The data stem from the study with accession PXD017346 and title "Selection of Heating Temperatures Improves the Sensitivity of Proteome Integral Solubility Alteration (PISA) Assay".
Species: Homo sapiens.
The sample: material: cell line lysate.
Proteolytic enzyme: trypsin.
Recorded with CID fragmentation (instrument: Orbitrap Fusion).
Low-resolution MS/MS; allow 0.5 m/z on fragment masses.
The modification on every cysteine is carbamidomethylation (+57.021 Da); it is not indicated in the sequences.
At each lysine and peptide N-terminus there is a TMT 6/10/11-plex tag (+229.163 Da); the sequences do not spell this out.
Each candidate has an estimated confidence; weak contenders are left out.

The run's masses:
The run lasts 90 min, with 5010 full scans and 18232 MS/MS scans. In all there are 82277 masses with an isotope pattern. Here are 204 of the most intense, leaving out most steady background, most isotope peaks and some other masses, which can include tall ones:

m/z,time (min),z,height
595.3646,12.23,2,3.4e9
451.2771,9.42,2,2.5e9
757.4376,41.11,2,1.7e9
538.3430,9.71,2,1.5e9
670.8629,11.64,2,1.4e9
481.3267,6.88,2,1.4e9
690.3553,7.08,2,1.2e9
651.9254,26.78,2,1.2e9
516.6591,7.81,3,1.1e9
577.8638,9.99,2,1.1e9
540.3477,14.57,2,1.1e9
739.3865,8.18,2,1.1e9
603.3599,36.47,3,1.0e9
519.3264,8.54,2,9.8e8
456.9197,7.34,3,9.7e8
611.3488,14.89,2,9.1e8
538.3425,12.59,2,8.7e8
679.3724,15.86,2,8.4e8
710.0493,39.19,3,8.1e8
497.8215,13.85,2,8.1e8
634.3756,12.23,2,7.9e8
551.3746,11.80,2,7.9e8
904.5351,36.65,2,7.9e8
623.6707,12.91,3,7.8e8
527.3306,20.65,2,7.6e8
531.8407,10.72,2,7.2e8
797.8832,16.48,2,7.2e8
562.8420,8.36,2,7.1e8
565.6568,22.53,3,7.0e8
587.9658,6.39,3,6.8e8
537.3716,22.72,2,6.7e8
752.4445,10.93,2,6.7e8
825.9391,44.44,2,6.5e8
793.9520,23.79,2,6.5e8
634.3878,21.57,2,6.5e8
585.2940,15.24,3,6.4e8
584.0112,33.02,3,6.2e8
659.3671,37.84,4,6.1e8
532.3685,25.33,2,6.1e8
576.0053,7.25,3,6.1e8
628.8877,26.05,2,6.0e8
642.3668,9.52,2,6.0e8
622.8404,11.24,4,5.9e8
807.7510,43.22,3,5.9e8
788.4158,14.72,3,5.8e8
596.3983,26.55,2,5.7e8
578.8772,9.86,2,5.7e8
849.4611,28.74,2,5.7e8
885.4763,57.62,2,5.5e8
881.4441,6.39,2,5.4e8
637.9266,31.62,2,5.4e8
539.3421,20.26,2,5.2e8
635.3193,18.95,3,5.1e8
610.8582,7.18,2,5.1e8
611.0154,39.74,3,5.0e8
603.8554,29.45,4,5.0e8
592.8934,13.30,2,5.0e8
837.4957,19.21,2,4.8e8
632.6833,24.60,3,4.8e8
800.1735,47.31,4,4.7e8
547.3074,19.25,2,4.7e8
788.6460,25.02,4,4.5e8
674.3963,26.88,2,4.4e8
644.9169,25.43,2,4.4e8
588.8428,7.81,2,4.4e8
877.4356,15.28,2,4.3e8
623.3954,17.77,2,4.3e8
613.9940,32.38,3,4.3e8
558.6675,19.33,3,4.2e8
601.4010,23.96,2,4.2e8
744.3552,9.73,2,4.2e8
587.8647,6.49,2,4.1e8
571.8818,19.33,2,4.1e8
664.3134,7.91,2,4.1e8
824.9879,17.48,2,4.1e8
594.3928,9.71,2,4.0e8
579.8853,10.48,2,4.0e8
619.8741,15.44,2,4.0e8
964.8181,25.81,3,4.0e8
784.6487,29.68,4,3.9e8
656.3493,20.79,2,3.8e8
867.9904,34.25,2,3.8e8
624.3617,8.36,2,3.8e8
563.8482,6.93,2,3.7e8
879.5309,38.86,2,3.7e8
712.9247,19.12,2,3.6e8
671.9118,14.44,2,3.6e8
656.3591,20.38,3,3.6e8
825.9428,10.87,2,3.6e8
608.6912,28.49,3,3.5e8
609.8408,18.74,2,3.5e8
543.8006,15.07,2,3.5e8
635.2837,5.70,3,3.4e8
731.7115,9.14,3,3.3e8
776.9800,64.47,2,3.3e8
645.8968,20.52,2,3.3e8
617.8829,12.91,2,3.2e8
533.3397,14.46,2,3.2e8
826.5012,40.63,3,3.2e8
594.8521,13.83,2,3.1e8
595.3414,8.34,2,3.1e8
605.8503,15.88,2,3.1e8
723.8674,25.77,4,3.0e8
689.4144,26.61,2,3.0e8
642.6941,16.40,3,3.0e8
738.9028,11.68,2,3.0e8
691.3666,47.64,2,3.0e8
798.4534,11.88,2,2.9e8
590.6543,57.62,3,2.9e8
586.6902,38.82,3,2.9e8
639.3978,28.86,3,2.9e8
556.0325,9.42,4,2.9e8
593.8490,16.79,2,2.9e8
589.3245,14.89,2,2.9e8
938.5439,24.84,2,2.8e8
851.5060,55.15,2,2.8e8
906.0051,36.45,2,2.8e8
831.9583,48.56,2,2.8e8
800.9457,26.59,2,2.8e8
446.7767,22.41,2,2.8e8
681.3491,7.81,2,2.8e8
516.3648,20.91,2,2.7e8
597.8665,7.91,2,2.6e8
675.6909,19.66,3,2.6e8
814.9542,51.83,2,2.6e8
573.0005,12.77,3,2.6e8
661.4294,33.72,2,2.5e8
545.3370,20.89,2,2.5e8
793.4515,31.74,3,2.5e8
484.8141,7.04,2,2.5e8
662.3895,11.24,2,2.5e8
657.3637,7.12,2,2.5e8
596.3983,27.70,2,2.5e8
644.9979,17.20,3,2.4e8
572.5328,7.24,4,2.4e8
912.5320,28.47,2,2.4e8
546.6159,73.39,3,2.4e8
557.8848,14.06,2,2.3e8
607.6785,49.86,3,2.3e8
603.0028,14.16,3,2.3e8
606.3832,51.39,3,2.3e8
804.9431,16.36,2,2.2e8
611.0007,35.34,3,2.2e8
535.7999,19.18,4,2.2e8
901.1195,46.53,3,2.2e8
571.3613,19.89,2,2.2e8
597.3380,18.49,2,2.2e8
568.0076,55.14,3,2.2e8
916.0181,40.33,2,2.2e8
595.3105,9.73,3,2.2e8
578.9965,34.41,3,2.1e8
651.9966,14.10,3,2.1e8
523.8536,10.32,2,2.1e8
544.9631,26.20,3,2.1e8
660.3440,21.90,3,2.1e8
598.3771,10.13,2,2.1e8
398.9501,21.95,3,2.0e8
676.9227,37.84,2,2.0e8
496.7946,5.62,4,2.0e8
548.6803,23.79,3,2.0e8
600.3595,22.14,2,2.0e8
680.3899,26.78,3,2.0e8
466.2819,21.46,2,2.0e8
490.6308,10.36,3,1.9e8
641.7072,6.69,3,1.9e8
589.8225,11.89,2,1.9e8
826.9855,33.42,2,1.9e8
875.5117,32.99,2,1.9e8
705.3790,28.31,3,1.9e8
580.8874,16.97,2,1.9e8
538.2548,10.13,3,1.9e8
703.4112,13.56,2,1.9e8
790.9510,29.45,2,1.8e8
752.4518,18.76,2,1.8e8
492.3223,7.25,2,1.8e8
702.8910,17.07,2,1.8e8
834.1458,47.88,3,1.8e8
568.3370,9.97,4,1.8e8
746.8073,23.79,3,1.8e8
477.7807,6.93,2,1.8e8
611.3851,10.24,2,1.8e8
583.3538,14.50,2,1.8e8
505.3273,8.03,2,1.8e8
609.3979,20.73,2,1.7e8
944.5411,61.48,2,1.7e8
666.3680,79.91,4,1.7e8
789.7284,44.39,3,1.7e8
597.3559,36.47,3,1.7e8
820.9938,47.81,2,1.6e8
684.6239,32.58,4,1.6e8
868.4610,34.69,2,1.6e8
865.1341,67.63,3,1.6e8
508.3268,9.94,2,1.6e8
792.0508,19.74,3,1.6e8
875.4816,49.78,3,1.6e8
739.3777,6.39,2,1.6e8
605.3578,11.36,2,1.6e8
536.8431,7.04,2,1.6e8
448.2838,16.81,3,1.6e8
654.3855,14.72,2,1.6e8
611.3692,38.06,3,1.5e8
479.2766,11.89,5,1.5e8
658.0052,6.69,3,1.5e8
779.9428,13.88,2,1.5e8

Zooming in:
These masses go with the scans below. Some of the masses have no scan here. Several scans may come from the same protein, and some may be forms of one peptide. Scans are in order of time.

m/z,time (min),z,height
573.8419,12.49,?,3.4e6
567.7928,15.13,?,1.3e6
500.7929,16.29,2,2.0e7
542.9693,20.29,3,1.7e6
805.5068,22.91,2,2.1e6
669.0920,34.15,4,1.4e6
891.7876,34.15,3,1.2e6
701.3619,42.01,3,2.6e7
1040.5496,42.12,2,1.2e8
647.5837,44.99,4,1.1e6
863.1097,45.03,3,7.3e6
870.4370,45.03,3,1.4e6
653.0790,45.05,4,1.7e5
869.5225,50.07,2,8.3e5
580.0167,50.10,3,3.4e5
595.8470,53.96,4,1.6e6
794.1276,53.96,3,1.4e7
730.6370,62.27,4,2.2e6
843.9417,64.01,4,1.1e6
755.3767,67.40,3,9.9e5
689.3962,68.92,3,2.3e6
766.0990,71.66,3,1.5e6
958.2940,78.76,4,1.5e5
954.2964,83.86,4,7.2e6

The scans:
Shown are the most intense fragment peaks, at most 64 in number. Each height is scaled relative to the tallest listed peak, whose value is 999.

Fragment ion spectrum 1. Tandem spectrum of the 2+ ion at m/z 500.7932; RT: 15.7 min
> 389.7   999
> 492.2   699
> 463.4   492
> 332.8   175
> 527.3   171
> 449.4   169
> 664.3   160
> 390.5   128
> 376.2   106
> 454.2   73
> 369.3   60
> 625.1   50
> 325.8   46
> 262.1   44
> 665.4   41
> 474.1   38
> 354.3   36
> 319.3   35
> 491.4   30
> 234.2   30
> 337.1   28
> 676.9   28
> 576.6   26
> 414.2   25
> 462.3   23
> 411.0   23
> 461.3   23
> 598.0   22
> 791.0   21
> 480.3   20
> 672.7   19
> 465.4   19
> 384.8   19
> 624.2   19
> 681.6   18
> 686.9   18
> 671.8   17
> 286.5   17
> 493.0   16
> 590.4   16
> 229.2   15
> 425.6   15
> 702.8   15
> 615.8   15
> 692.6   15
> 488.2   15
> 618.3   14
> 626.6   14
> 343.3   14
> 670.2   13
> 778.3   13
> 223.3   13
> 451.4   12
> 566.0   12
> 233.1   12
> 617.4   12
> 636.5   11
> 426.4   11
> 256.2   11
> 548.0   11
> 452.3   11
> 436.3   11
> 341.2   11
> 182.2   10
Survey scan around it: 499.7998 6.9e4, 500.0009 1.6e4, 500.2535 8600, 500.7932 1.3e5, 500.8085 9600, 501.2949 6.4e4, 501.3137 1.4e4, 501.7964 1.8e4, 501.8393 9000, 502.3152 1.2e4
First choice: LALHNFG
Match probability: 0.75
Close rivals: none found
Source protein: Nuclear transport factor 2 (NUTF2, P61970), if the peptide is right
What each peak is:
mz,ion
337.1,y3
474.1,y4
414.2,b2
527.3,b3
664.3,b4
332.8,b4²⁺
389.7,b5²⁺
463.4,b6²⁺
665.4,b4+i

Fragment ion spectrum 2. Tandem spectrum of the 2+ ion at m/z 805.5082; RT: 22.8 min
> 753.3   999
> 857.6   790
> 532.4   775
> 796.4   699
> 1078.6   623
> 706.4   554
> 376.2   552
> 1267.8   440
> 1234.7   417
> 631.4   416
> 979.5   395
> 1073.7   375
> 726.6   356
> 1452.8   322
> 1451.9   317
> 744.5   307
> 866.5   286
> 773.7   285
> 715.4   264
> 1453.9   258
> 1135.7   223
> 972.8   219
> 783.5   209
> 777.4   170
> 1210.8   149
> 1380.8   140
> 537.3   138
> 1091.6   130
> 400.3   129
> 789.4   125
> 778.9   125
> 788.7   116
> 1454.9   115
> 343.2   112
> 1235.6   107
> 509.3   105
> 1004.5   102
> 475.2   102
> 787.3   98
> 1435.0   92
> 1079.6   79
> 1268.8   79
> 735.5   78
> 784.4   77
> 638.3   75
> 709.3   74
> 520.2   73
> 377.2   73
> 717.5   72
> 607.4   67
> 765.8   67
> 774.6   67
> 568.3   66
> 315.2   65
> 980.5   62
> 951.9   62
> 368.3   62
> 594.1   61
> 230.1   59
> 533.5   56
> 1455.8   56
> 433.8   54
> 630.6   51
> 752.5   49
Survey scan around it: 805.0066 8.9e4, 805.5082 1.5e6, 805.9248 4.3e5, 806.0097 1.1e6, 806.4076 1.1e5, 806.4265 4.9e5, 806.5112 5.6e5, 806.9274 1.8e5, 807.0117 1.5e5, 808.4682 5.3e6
First choice: LGHTDILVGVK
Match probability: 0.99
Close rivals: none found
Source protein: Exosome complex component RRP42 (EXOSC7, Q15024)
What each peak is:
mz,ion
376.2,y1
475.2,y2
532.4,y3
631.4,y4
744.5,y5
857.6,y6
1073.7,y8
1210.8,y9
1267.8,y10
343.2,b1
400.3,b2
537.3,b3
638.3,b4
753.3,b5
866.5,b6
433.8,b6²⁺
979.5,b7
1078.6,b8
1135.7,b9
568.3,b9²⁺
1234.7,b10
735.5,b5-H2O
315.2,a1
509.3,a3
796.4,parent-H2O²⁺
377.2,y1+i
533.5,y3+i
980.5,b7+i
1079.6,b8+i
1235.6,b10+i
1268.8,y10+i

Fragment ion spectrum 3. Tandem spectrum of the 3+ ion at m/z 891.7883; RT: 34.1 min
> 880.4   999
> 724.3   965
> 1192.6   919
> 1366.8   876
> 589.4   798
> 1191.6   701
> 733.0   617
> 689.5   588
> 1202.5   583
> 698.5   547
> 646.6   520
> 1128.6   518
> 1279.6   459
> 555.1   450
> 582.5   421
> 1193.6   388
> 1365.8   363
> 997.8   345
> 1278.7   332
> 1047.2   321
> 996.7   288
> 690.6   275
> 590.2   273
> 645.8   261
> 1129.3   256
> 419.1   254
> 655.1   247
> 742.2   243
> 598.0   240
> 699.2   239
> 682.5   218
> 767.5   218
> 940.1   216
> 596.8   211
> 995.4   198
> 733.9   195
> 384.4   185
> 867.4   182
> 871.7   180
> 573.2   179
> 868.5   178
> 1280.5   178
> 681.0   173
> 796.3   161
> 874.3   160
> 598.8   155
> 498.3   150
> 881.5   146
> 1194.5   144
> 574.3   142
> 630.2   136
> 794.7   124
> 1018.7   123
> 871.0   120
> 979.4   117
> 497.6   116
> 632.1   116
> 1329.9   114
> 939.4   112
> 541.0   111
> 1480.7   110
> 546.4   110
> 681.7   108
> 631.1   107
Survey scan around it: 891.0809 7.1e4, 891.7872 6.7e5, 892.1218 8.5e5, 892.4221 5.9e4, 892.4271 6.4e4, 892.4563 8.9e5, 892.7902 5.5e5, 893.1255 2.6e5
First choice: LDDGHLNNSLSSPVQADVYFPR
Match probability: 0.99
Close rivals: none found
Source protein: Galectin-related protein (LGALSL, Q3ZCW2)
What each peak is:
mz,ion
582.5,y4
796.3,y6
867.4,y7
995.4,y8
1191.6,y10
1278.7,y11
1365.8,y12
573.2,b3
767.5,b5
384.4,b5²⁺
555.1,b8²⁺
655.1,b10²⁺
698.5,b11²⁺
742.2,b12²⁺
689.5,b11-H2O²⁺
733.0,b12-H2O²⁺
1192.6,b20-H2O²⁺

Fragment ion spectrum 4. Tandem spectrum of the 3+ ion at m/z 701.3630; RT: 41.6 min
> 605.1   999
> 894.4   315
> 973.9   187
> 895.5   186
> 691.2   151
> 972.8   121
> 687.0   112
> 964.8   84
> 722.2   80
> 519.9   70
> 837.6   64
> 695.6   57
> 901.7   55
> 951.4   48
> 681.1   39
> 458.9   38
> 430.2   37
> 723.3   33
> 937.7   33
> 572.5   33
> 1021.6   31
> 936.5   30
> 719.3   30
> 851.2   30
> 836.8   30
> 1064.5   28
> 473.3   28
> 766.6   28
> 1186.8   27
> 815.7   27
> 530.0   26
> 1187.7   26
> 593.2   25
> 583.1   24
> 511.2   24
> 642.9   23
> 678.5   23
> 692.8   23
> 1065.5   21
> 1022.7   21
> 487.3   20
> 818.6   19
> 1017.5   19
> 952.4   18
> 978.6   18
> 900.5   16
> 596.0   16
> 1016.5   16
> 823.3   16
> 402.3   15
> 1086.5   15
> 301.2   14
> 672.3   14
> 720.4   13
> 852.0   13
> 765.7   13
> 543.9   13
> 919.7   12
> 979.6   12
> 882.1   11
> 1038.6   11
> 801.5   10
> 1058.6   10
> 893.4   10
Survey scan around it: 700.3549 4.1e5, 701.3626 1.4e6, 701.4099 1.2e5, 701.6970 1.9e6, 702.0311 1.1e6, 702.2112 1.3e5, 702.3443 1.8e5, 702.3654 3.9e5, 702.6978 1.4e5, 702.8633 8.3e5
First choice: unknown

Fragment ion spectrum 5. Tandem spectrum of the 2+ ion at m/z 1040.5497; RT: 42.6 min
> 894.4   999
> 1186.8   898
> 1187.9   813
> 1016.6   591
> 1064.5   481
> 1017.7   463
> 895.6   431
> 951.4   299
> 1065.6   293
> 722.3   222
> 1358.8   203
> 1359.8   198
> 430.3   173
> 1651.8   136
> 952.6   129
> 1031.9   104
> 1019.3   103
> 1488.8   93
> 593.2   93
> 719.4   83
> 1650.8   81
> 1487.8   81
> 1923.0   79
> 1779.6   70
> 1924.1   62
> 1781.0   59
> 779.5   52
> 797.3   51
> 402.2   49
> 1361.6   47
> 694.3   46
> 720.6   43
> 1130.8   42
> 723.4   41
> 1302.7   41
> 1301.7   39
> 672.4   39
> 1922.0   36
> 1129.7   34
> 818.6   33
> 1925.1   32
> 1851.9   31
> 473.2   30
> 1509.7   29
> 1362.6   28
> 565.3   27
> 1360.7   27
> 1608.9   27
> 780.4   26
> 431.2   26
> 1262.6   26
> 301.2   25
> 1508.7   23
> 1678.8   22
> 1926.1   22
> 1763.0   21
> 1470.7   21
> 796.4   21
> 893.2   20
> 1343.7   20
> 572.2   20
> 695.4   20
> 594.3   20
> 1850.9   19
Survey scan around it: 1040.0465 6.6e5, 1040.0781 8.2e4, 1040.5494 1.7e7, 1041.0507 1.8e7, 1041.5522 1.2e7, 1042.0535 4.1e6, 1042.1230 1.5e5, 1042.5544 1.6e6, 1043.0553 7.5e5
First choice: AEYEGDGIPTVFVAVAGR
Match probability: 0.99
Close rivals: none found
Source protein: Bifunctional phosphoribosylaminoimidazole carboxylase/phosphoribosylaminoimidazole succinocarboxamide synthetase (PAICS, P22234)
What each peak is:
mz,ion
473.2,y5
572.2,y6
719.4,y7
818.6,y8
1016.6,y10
1129.7,y11
1186.8,y12
1301.7,y13
1358.8,y14
1487.8,y15
1650.8,y16
301.2,b1
430.3,b2
593.2,b3
722.3,b4
779.5,b5
894.4,b6
951.4,b7
1064.5,b8
1262.6,b10
1361.6,b11
1508.7,b12
1678.8,b14
1470.7,y15-NH3
1763.0,y17-NH3
1343.7,b11-H2O
694.3,a4
1031.9,parent-H2O²⁺
431.2,b2+i
594.3,b3+i
720.6,y7+i
723.4,b4+i
780.4,b5+i
895.6,b6+i
952.6,b7+i
1017.7,y10+i
1065.6,b8+i
1187.9,y12+i
1359.8,y14+i
1362.6,b11+i
1488.8,y15+i

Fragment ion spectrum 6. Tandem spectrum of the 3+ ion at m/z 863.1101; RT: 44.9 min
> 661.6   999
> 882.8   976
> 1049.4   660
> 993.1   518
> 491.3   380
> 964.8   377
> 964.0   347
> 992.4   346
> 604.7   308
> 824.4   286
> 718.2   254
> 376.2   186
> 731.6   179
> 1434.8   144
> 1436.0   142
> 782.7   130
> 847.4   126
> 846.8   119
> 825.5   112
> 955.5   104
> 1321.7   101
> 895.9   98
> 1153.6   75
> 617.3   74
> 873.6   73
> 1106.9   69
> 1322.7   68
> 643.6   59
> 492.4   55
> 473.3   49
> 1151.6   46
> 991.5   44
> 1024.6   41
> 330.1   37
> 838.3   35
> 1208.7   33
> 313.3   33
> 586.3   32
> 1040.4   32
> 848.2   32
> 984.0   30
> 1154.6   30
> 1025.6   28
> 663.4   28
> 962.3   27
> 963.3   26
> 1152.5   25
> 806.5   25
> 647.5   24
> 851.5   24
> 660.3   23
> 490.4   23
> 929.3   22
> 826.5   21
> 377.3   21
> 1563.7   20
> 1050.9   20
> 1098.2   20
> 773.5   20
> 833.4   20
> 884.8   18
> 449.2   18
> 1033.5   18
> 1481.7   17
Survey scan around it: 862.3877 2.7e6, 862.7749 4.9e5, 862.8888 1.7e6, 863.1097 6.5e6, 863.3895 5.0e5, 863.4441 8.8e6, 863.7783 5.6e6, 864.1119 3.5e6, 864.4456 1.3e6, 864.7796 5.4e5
First choice: SGSGVNPYCGLIEEAYGLDK
Match probability: 0.99
Close rivals: none found
Source protein: Importin subunit alpha-7 (KPNA6, O60684)
What each peak is:
mz,ion
376.2,y1
491.3,y2
824.4,y5
1024.6,y7
1153.6,y8
929.3,y14²⁺
617.3,b5
731.6,b6
991.5,b8
1151.6,b9
1208.7,b10
1321.7,b11
1434.8,b12
718.2,b12²⁺
1563.7,b13
782.7,b13²⁺
847.4,b14²⁺
882.8,b15²⁺
964.0,b16²⁺
992.4,b17²⁺
1049.4,b18²⁺
473.3,y2-H2O
586.3,y3-H2O
806.5,y5-H2O
873.6,b15-H2O²⁺
604.7,b10²⁺ or y3
661.6,b11²⁺ or y4
377.3,y1+i
492.4,y2+i
825.5,y5+i
1025.6,y7+i
1152.5,b9+i
1154.6,y8+i
1322.7,b11+i

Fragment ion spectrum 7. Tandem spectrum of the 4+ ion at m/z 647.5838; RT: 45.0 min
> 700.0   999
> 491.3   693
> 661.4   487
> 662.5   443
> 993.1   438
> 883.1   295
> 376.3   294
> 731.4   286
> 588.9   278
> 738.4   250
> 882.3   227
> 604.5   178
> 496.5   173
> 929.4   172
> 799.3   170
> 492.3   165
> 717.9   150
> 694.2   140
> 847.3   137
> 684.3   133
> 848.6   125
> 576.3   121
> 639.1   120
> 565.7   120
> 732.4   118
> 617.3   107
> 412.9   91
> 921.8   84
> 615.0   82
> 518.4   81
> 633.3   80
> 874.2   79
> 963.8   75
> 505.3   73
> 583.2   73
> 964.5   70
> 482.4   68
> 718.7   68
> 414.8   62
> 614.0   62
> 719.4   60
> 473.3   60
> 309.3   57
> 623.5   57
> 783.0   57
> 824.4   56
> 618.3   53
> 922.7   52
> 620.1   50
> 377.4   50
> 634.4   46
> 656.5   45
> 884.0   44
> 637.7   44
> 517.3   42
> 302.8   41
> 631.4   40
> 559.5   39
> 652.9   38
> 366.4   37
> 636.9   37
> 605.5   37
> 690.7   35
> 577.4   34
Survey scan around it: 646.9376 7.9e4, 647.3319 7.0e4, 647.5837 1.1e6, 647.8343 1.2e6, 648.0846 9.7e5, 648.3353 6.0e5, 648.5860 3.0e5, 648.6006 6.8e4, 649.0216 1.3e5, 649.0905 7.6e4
Same neutral mass as scan 6, in a different charge state and at about the same time. The peaks in common include scan 6's b6, b12²⁺, b14²⁺, b15²⁺, y1, y2, y5 and y14²⁺.
First choice: SGSGVNPYCGLIEEAYGLDK
Match probability: 0.99
Close rivals: none found
Source protein: Importin subunit alpha-7 (KPNA6, O60684)
What each peak is:
mz,ion
376.3,y1
491.3,y2
604.5,y3
302.8,y3²⁺
661.4,y4
824.4,y5
412.9,y5²⁺
799.3,y12²⁺
929.4,y14²⁺
518.4,b4
617.3,b5
731.4,b6
717.9,b12²⁺
847.3,b14²⁺
882.3,b15²⁺
473.3,y2-H2O
377.4,y1+i
492.3,y2+i
605.5,y3+i
618.3,b5+i
732.4,b6+i

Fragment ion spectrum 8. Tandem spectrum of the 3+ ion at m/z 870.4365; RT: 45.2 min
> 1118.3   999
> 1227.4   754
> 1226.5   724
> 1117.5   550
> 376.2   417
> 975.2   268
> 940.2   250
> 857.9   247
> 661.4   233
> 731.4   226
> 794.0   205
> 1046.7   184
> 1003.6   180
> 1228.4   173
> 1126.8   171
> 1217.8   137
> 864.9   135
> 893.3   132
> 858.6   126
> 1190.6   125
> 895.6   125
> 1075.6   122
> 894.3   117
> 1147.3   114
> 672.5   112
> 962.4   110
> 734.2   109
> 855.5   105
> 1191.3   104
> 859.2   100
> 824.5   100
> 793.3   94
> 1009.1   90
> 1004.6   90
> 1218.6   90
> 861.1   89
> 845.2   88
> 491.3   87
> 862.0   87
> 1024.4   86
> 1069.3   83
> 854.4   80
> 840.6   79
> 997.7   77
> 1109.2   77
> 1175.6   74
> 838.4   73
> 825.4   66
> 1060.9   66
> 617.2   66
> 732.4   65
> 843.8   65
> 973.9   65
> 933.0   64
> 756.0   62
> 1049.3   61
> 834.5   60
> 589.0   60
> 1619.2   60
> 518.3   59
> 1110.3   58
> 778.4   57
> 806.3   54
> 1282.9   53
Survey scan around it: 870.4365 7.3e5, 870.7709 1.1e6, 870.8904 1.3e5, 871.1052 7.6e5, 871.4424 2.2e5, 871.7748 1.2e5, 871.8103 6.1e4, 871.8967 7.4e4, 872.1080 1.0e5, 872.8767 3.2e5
Against scan 6, this peptide measures about 21.98 Da heavier. The peaks in common include scan 6's b5, b6, y1, y2, y5 and y7. Shifted by that mass, divided by the ion's charge: that scan's b13²⁺ to 793.3, b14²⁺ to 857.9, b15²⁺ to 893.3, b16²⁺ to 975.2, b17²⁺ to 1003.6.
First choice: SGSGVNPYCGLIEEAYGLDK, carrying a sodium ion in place of a proton (+21.982 Da) at an undetermined site
Match probability: 0.90
Close rivals: none found
Source protein: Importin subunit alpha-7 (KPNA6, O60684)
What each peak is:
mz,ion
376.2,y1
491.3,y2
661.4,y4
824.5,y5
895.6,y6
1024.4,y7
1175.6,y8
940.2,y14²⁺
1046.7,y16²⁺
1147.3,y19²⁺
518.3,b4
617.2,b5
731.4,b6
793.3,b13²⁺
857.9,b14²⁺
893.3,b15²⁺
975.2,b16²⁺
1003.6,b17²⁺
1117.5,b19²⁺
1190.6,b10-H2O
732.4,b6+i
825.4,y5+i

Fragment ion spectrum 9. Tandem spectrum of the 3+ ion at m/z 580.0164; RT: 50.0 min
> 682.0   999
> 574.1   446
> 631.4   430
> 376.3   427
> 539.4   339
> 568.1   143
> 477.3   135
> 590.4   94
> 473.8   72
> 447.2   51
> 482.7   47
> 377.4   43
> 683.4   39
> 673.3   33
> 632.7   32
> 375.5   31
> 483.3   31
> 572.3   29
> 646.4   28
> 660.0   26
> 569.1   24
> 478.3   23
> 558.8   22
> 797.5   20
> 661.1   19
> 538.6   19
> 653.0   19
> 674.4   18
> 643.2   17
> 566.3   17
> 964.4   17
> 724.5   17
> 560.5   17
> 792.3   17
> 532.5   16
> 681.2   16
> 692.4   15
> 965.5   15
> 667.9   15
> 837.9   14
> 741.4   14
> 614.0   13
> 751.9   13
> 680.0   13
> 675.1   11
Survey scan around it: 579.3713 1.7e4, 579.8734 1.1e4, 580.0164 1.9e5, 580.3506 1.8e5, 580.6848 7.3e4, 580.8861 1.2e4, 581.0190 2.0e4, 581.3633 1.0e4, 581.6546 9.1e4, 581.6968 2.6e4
First choice: MINGFTALALTK
Match probability: 0.99
Close rivals: none found
Source protein: Adenylosuccinate synthetase isozyme 2 (ADSS2, P30520)
What each peak is:
mz,ion
376.3,y1
477.3,y2
590.4,y3
632.7,y10²⁺
447.2,b6²⁺
482.7,b7²⁺
539.4,b8²⁺
631.4,b10²⁺
682.0,b11²⁺
572.3,y3-H2O
574.1,parent-H2O³⁺
377.4,y1+i
478.3,y2+i

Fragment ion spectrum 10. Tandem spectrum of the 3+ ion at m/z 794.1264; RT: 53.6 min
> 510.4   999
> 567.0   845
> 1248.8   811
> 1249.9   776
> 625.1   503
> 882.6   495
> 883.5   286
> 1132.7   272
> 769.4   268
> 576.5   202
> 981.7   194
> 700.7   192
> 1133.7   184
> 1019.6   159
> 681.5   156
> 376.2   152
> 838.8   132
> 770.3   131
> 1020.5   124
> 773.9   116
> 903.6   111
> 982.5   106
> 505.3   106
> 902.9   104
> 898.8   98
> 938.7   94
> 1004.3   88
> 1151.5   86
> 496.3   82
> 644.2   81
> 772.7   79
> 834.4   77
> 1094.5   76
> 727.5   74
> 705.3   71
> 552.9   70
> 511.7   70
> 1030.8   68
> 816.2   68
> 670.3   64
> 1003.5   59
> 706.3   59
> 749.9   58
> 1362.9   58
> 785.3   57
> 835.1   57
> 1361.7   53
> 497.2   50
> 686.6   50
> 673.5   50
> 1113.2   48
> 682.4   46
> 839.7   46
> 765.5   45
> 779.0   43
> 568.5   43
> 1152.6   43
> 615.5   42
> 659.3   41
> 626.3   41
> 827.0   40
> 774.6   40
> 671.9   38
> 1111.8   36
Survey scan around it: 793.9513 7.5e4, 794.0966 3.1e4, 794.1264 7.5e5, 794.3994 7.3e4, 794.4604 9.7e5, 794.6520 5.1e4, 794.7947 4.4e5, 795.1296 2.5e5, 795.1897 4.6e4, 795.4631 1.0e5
First choice: IGNGVVIHLPGLFEEAEK
Match probability: 0.99
Close rivals: none found
Source protein: Adenylosuccinate synthetase isozyme 2 (ADSS2, P30520) (or a close relative)
What each peak is:
mz,ion
376.2,y1
505.3,y2
705.3,y4
834.4,y5
1094.5,y7
1151.5,y8
1248.8,y9
625.1,y9²⁺
1361.7,y10
681.5,y10²⁺
749.9,y11²⁺
670.3,b5
769.4,b6
882.6,b7
510.4,b8²⁺
1132.7,b9
567.0,b9²⁺
615.5,b10²⁺
644.2,b11²⁺
700.7,b12²⁺
773.9,b13²⁺
838.8,b14²⁺
902.9,b15²⁺
938.7,b16²⁺
496.3,b3-H2O
576.5,y8²⁺ or y3
1019.6,b8 or y17²⁺
770.3,b6+i
883.5,b7+i
1133.7,b9+i
1152.6,y8+i
1249.9,y9+i

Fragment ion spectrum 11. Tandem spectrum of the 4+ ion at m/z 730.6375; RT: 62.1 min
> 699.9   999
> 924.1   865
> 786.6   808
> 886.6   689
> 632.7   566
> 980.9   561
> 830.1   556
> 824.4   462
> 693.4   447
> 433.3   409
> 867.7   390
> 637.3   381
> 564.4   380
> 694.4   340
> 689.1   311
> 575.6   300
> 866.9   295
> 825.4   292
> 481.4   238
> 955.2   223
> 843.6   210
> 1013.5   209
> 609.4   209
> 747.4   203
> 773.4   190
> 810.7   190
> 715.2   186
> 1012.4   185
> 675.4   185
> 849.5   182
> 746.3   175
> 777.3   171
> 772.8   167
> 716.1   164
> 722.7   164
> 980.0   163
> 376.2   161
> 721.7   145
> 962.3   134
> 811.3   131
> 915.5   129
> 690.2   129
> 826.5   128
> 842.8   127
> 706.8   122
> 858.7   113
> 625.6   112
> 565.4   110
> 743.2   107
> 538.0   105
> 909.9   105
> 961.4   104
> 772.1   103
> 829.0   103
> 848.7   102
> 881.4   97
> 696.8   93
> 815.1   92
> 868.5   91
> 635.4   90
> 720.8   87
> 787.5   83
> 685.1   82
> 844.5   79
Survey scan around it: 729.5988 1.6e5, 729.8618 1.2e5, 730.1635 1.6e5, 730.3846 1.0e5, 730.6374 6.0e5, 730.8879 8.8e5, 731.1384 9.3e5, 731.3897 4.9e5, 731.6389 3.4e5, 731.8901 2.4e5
First choice: NYQYTLHNIDQLLIHMEMGK
Match probability: 0.99
Close rivals: none found
Source protein: Zinc finger FYVE domain-containing protein 16 (ZFYVE16, Q7Z3T8)
What each peak is:
mz,ion
376.2,y1
433.3,y2
564.4,y3
693.4,y4
824.4,y5
961.4,y6
715.2,y10²⁺
772.8,y11²⁺
829.0,y12²⁺
635.4,b3
1012.4,b6
575.6,b7²⁺
632.7,b8²⁺
689.1,b9²⁺
746.3,b10²⁺
810.7,b11²⁺
866.9,b12²⁺
980.0,b14²⁺
830.1,b18³⁺
881.4,b5-H2O
565.4,y3+i
825.4,y5+i

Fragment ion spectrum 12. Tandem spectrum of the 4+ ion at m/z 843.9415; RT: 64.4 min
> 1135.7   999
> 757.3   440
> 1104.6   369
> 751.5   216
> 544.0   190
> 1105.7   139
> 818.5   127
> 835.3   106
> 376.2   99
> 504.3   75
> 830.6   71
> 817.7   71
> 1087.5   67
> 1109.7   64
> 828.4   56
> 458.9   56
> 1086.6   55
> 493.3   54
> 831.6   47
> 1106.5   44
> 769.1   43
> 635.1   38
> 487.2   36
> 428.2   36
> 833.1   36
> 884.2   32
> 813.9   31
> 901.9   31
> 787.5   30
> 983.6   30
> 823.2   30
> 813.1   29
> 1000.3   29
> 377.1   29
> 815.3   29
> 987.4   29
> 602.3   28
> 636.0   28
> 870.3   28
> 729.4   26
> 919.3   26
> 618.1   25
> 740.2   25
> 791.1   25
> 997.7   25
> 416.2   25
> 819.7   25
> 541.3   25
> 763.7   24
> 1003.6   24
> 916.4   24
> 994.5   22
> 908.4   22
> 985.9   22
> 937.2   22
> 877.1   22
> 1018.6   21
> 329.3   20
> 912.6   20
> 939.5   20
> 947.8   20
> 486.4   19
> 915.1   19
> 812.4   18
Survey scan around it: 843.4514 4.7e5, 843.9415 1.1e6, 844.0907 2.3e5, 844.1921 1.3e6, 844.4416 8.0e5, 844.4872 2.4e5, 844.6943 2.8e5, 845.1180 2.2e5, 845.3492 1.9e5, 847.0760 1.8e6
First choice: SVADGQESTPPTPAPTSGIVGALM(ox)EVMQK
Match probability: 0.75
Close rivals: SVADGQESTPPTPAPTSGIVGALMEVM(ox)QK, 0.15
Source protein: Actin nucleation-promoting factor WASL (WASL, O00401)
What each peak is, assuming the first:
mz,ion
376.2,y1
504.3,y2
416.2,b2
602.3,b4
787.5,b6
916.4,b7
1104.6,b9
1087.5,b9-NH3
377.1,y1+i
1105.7,b9+i

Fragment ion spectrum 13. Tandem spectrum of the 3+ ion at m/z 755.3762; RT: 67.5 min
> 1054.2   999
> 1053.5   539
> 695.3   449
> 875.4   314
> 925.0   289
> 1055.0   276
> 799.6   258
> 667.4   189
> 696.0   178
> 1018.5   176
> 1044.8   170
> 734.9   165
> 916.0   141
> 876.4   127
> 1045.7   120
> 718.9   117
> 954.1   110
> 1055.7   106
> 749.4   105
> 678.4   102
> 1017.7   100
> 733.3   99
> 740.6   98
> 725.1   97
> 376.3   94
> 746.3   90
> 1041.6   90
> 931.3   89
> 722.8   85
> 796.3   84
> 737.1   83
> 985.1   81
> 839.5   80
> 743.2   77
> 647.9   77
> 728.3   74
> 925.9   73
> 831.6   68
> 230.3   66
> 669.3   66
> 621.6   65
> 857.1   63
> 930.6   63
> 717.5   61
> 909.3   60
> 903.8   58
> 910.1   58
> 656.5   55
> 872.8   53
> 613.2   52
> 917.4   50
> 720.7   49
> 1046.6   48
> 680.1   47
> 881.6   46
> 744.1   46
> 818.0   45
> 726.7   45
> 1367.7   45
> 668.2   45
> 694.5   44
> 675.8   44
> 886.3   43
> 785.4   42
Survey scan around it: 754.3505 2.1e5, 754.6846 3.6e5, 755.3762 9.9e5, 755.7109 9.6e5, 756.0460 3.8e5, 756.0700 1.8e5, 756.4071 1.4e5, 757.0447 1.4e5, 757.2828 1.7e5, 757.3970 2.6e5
First choice: WSQEDMLTLLECMK with a sodium ion in place of a proton (+21.982 Da); the site is not settled
Match probability: 0.90
Close rivals: none found
Source protein: Nucleolar transcription factor 1 (UBTF, P17480)
What each peak is:
mz,ion
376.3,y1
667.4,y3
931.3,y5
695.3,y9²⁺
881.6,y12²⁺
925.0,y13²⁺
875.4,b5
799.6,b11²⁺
916.0,y13-H2O²⁺
749.4,parent-H2O³⁺
668.2,y3+i
876.4,b5+i

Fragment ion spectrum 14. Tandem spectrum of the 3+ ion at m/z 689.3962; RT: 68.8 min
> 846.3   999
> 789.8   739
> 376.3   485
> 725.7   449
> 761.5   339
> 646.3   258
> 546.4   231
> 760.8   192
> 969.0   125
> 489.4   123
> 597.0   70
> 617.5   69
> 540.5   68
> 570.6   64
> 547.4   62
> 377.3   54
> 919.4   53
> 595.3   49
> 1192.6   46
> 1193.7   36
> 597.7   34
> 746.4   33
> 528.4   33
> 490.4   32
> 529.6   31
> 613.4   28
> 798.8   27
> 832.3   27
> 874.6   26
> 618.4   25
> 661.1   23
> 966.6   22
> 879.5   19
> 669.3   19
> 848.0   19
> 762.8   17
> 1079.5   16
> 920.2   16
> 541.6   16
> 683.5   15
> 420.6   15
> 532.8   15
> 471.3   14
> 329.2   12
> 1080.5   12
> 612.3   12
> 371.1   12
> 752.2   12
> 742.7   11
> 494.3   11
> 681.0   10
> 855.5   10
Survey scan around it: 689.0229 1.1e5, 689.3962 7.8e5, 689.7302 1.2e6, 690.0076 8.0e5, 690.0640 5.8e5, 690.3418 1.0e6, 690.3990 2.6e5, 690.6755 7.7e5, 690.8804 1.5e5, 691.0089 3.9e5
First choice: TSCIFQLLQEAGIK
Match probability: 0.99
Close rivals: none found
Source protein: Bifunctional phosphoribosylaminoimidazole carboxylase/phosphoribosylaminoimidazole succinocarboxamide synthetase (PAICS, P22234)
What each peak is:
mz,ion
376.3,y1
489.4,y2
546.4,y3
617.5,y4
746.4,y5
874.6,y6
966.6,b6
1079.5,b7
540.5,b7²⁺
1192.6,b8
597.0,b8²⁺
661.1,b9²⁺
725.7,b10²⁺
760.8,b11²⁺
789.8,b12²⁺
846.3,b13²⁺
528.4,y3-H2O
377.3,y1+i
490.4,y2+i
547.4,y3+i
618.4,y4+i
1080.5,b7+i
1193.7,b8+i

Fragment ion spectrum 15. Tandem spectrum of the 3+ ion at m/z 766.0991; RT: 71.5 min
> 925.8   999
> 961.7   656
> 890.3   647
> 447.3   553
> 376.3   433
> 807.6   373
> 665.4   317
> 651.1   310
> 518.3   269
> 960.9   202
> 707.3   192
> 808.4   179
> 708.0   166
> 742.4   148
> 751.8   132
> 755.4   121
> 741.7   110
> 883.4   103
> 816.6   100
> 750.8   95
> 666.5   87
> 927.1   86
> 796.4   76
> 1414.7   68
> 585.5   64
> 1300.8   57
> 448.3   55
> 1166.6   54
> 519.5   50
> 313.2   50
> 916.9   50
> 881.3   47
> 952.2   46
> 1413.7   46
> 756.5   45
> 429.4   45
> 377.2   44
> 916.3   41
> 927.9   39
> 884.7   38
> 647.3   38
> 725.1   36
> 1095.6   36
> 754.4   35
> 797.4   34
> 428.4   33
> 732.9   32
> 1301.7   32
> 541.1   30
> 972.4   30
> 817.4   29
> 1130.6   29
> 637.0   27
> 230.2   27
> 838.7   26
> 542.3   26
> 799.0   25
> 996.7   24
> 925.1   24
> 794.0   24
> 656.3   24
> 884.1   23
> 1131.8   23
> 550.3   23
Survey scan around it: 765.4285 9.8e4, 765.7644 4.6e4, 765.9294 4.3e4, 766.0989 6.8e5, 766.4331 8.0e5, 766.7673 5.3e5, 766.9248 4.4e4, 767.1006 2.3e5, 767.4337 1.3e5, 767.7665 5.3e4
First choice: VVLDVGCGTGILSMFAAK
Match probability: 0.99
Close rivals: none found
Source protein: Protein arginine N-methyltransferase 3 (PRMT3, O60678)
What each peak is:
mz,ion
376.3,y1
447.3,y2
518.3,y3
665.4,y4
796.4,y5
883.4,y6
996.7,y7
1166.6,y9
656.3,b4
755.4,b5
972.4,b7
1130.6,b9
1300.8,b11
651.1,b11²⁺
1413.7,b12
707.3,b12²⁺
750.8,b13²⁺
816.6,b14²⁺
890.3,b15²⁺
925.8,b16²⁺
960.9,b17²⁺
429.4,y2-H2O
585.5,b10-H2O²⁺
807.6,b14-H2O²⁺
377.2,y1+i
448.3,y2+i
519.5,y3+i
666.5,y4+i
756.5,b5+i
797.4,y5+i
1301.7,b11+i

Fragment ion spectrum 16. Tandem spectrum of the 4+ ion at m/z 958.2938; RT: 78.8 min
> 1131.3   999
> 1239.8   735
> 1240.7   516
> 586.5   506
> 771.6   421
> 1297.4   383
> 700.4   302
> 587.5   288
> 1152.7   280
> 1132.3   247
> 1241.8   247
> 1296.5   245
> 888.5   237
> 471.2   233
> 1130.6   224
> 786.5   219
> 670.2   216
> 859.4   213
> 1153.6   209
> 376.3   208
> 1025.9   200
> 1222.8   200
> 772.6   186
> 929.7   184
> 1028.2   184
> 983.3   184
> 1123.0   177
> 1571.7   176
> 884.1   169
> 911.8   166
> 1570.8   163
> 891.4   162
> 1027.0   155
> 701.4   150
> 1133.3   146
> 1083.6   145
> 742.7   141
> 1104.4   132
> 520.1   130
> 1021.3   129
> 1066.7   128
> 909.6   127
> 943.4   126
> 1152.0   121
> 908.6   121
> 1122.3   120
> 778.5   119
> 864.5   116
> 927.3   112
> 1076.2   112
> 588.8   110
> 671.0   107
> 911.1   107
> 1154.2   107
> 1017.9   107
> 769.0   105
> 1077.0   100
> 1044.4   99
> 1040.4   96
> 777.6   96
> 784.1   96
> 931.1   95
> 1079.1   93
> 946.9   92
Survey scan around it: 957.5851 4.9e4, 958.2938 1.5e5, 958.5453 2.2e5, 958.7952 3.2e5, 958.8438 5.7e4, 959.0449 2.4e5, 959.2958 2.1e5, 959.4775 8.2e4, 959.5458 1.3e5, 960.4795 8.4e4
First choice: LQPPSGTELSPFSPIQPPAAITQVM(ox)LLANPLK
Match probability: 0.90
Close rivals: none found
Source protein: ADP-ribosylation factor-binding protein GGA3 (GGA3, Q9NZ52)
What each peak is:
mz,ion
376.3,y1
586.5,y3
700.4,y4
771.6,y5
1025.9,y17²⁺
1130.6,y19²⁺
1296.5,y22²⁺
1152.7,b9
1239.8,b10
1570.8,b13
701.4,y4+i
772.6,y5+i
1153.6,b9+i
1240.7,b10+i
1571.7,b13+i

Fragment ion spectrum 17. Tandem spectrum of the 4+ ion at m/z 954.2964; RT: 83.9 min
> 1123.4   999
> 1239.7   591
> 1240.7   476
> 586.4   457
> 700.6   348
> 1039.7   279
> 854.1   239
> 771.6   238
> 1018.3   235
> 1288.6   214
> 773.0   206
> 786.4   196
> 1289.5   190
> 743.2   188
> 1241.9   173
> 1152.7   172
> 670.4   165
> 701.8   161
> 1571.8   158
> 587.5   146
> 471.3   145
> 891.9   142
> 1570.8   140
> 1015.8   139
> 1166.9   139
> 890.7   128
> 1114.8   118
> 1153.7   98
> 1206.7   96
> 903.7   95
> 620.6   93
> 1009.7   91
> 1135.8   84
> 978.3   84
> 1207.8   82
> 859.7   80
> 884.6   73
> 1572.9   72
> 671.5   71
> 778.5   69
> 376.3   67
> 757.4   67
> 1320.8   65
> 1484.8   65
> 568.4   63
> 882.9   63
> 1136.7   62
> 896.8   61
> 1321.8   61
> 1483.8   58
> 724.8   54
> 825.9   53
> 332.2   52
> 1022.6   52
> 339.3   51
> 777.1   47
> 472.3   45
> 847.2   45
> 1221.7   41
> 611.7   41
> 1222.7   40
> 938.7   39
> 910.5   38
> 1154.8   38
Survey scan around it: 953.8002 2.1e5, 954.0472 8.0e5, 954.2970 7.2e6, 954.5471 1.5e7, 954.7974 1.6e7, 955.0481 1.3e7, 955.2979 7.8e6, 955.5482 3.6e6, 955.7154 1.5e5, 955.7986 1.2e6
Compared with scan 16, this peptide measures about 15.99 Da lighter. The peaks in common include scan 16's b9, b10, b13, y1, y3, y4 and y5. Moved by the same mass, divided by the ion's charge: scan 16's y22²⁺ to 1288.6.
First choice: LQPPSGTELSPFSPIQPPAAITQVMLLANPLK
Match probability: 0.90
Close rivals: none found
Source protein: ADP-ribosylation factor-binding protein GGA3 (GGA3, Q9NZ52)
What each peak is:
mz,ion
376.3,y1
586.4,y3
700.6,y4
771.6,y5
884.6,y6
1288.6,y22²⁺
471.3,b2
910.5,b7
1039.7,b8
1152.7,b9
1239.7,b10
1483.8,b12
1570.8,b13
1123.4,b20²⁺
1022.6,b8-NH3
1135.8,b9-NH3
472.3,b2+i
587.5,y3+i
1136.7,b9-NH3+i
1153.7,b9+i
1240.7,b10+i
1484.8,b12+i
1571.8,b13+i

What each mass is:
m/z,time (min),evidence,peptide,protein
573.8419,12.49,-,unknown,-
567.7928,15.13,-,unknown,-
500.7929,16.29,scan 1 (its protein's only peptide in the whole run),LALHNFG (uncertain),"NUTF2, if the peptide is right (rests on one peptide)"
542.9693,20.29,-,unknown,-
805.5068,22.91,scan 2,LGHTDILVGVK,EXOSC7
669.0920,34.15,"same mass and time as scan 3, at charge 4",LDDGHLNNSLSSPVQADVYFPR,LGALSL
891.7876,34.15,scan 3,LDDGHLNNSLSSPVQADVYFPR,LGALSL
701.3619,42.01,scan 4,unknown,-
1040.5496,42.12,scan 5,AEYEGDGIPTVFVAVAGR,PAICS
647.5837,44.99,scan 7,SGSGVNPYCGLIEEAYGLDK,KPNA6
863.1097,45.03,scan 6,SGSGVNPYCGLIEEAYGLDK,KPNA6
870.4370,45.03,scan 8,"SGSGVNPYCGLIEEAYGLDK, carrying a sodium ion in place of a proton (+21.982 Da) at an undetermined site",KPNA6
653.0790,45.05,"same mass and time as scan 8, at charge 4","SGSGVNPYCGLIEEAYGLDK, carrying a sodium ion in place of a proton (+21.982 Da) at an undetermined site",KPNA6
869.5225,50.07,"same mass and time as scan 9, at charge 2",MINGFTALALTK,ADSS2
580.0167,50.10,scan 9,MINGFTALALTK,ADSS2
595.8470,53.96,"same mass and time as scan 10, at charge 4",IGNGVVIHLPGLFEEAEK,ADSS2 (or a close relative)
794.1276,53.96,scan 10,IGNGVVIHLPGLFEEAEK,ADSS2 (or a close relative)
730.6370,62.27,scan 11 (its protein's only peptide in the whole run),NYQYTLHNIDQLLIHMEMGK,ZFYVE16 (rests on one peptide)
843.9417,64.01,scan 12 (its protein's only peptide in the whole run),SVADGQESTPPTPAPTSGIVGALM(ox)EVMQK (site uncertain),WASL (rests on one peptide)
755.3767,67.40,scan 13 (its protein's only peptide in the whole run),WSQEDMLTLLECMK + a sodium ion in place of a proton (+21.982 Da) (site open),UBTF (rests on one peptide)
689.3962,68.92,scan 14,TSCIFQLLQEAGIK,PAICS
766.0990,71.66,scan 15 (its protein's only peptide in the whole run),VVLDVGCGTGILSMFAAK,PRMT3 (rests on one peptide)
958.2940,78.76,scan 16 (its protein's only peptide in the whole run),LQPPSGTELSPFSPIQPPAAITQVM(ox)LLANPLK,GGA3 (rests on one peptide)
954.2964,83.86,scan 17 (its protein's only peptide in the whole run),LQPPSGTELSPFSPIQPPAAITQVMLLANPLK,GGA3 (rests on one peptide)

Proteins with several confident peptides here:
- Scans 5 and 14: 2 peptides of Bifunctional phosphoribosylaminoimidazole carboxylase/phosphoribosylaminoimidazole succinocarboxamide synthetase (PAICS, P22234). These scans cover residues 61-74 and 314-331 of its 425 residues.
- Scans 9 and 10: 2 peptides of Adenylosuccinate synthetase isozyme 2 (ADSS2, P30520). These scans cover residues 95-112 and 351-362 of its 456 residues. 1 of the peptides could also come from a close relative.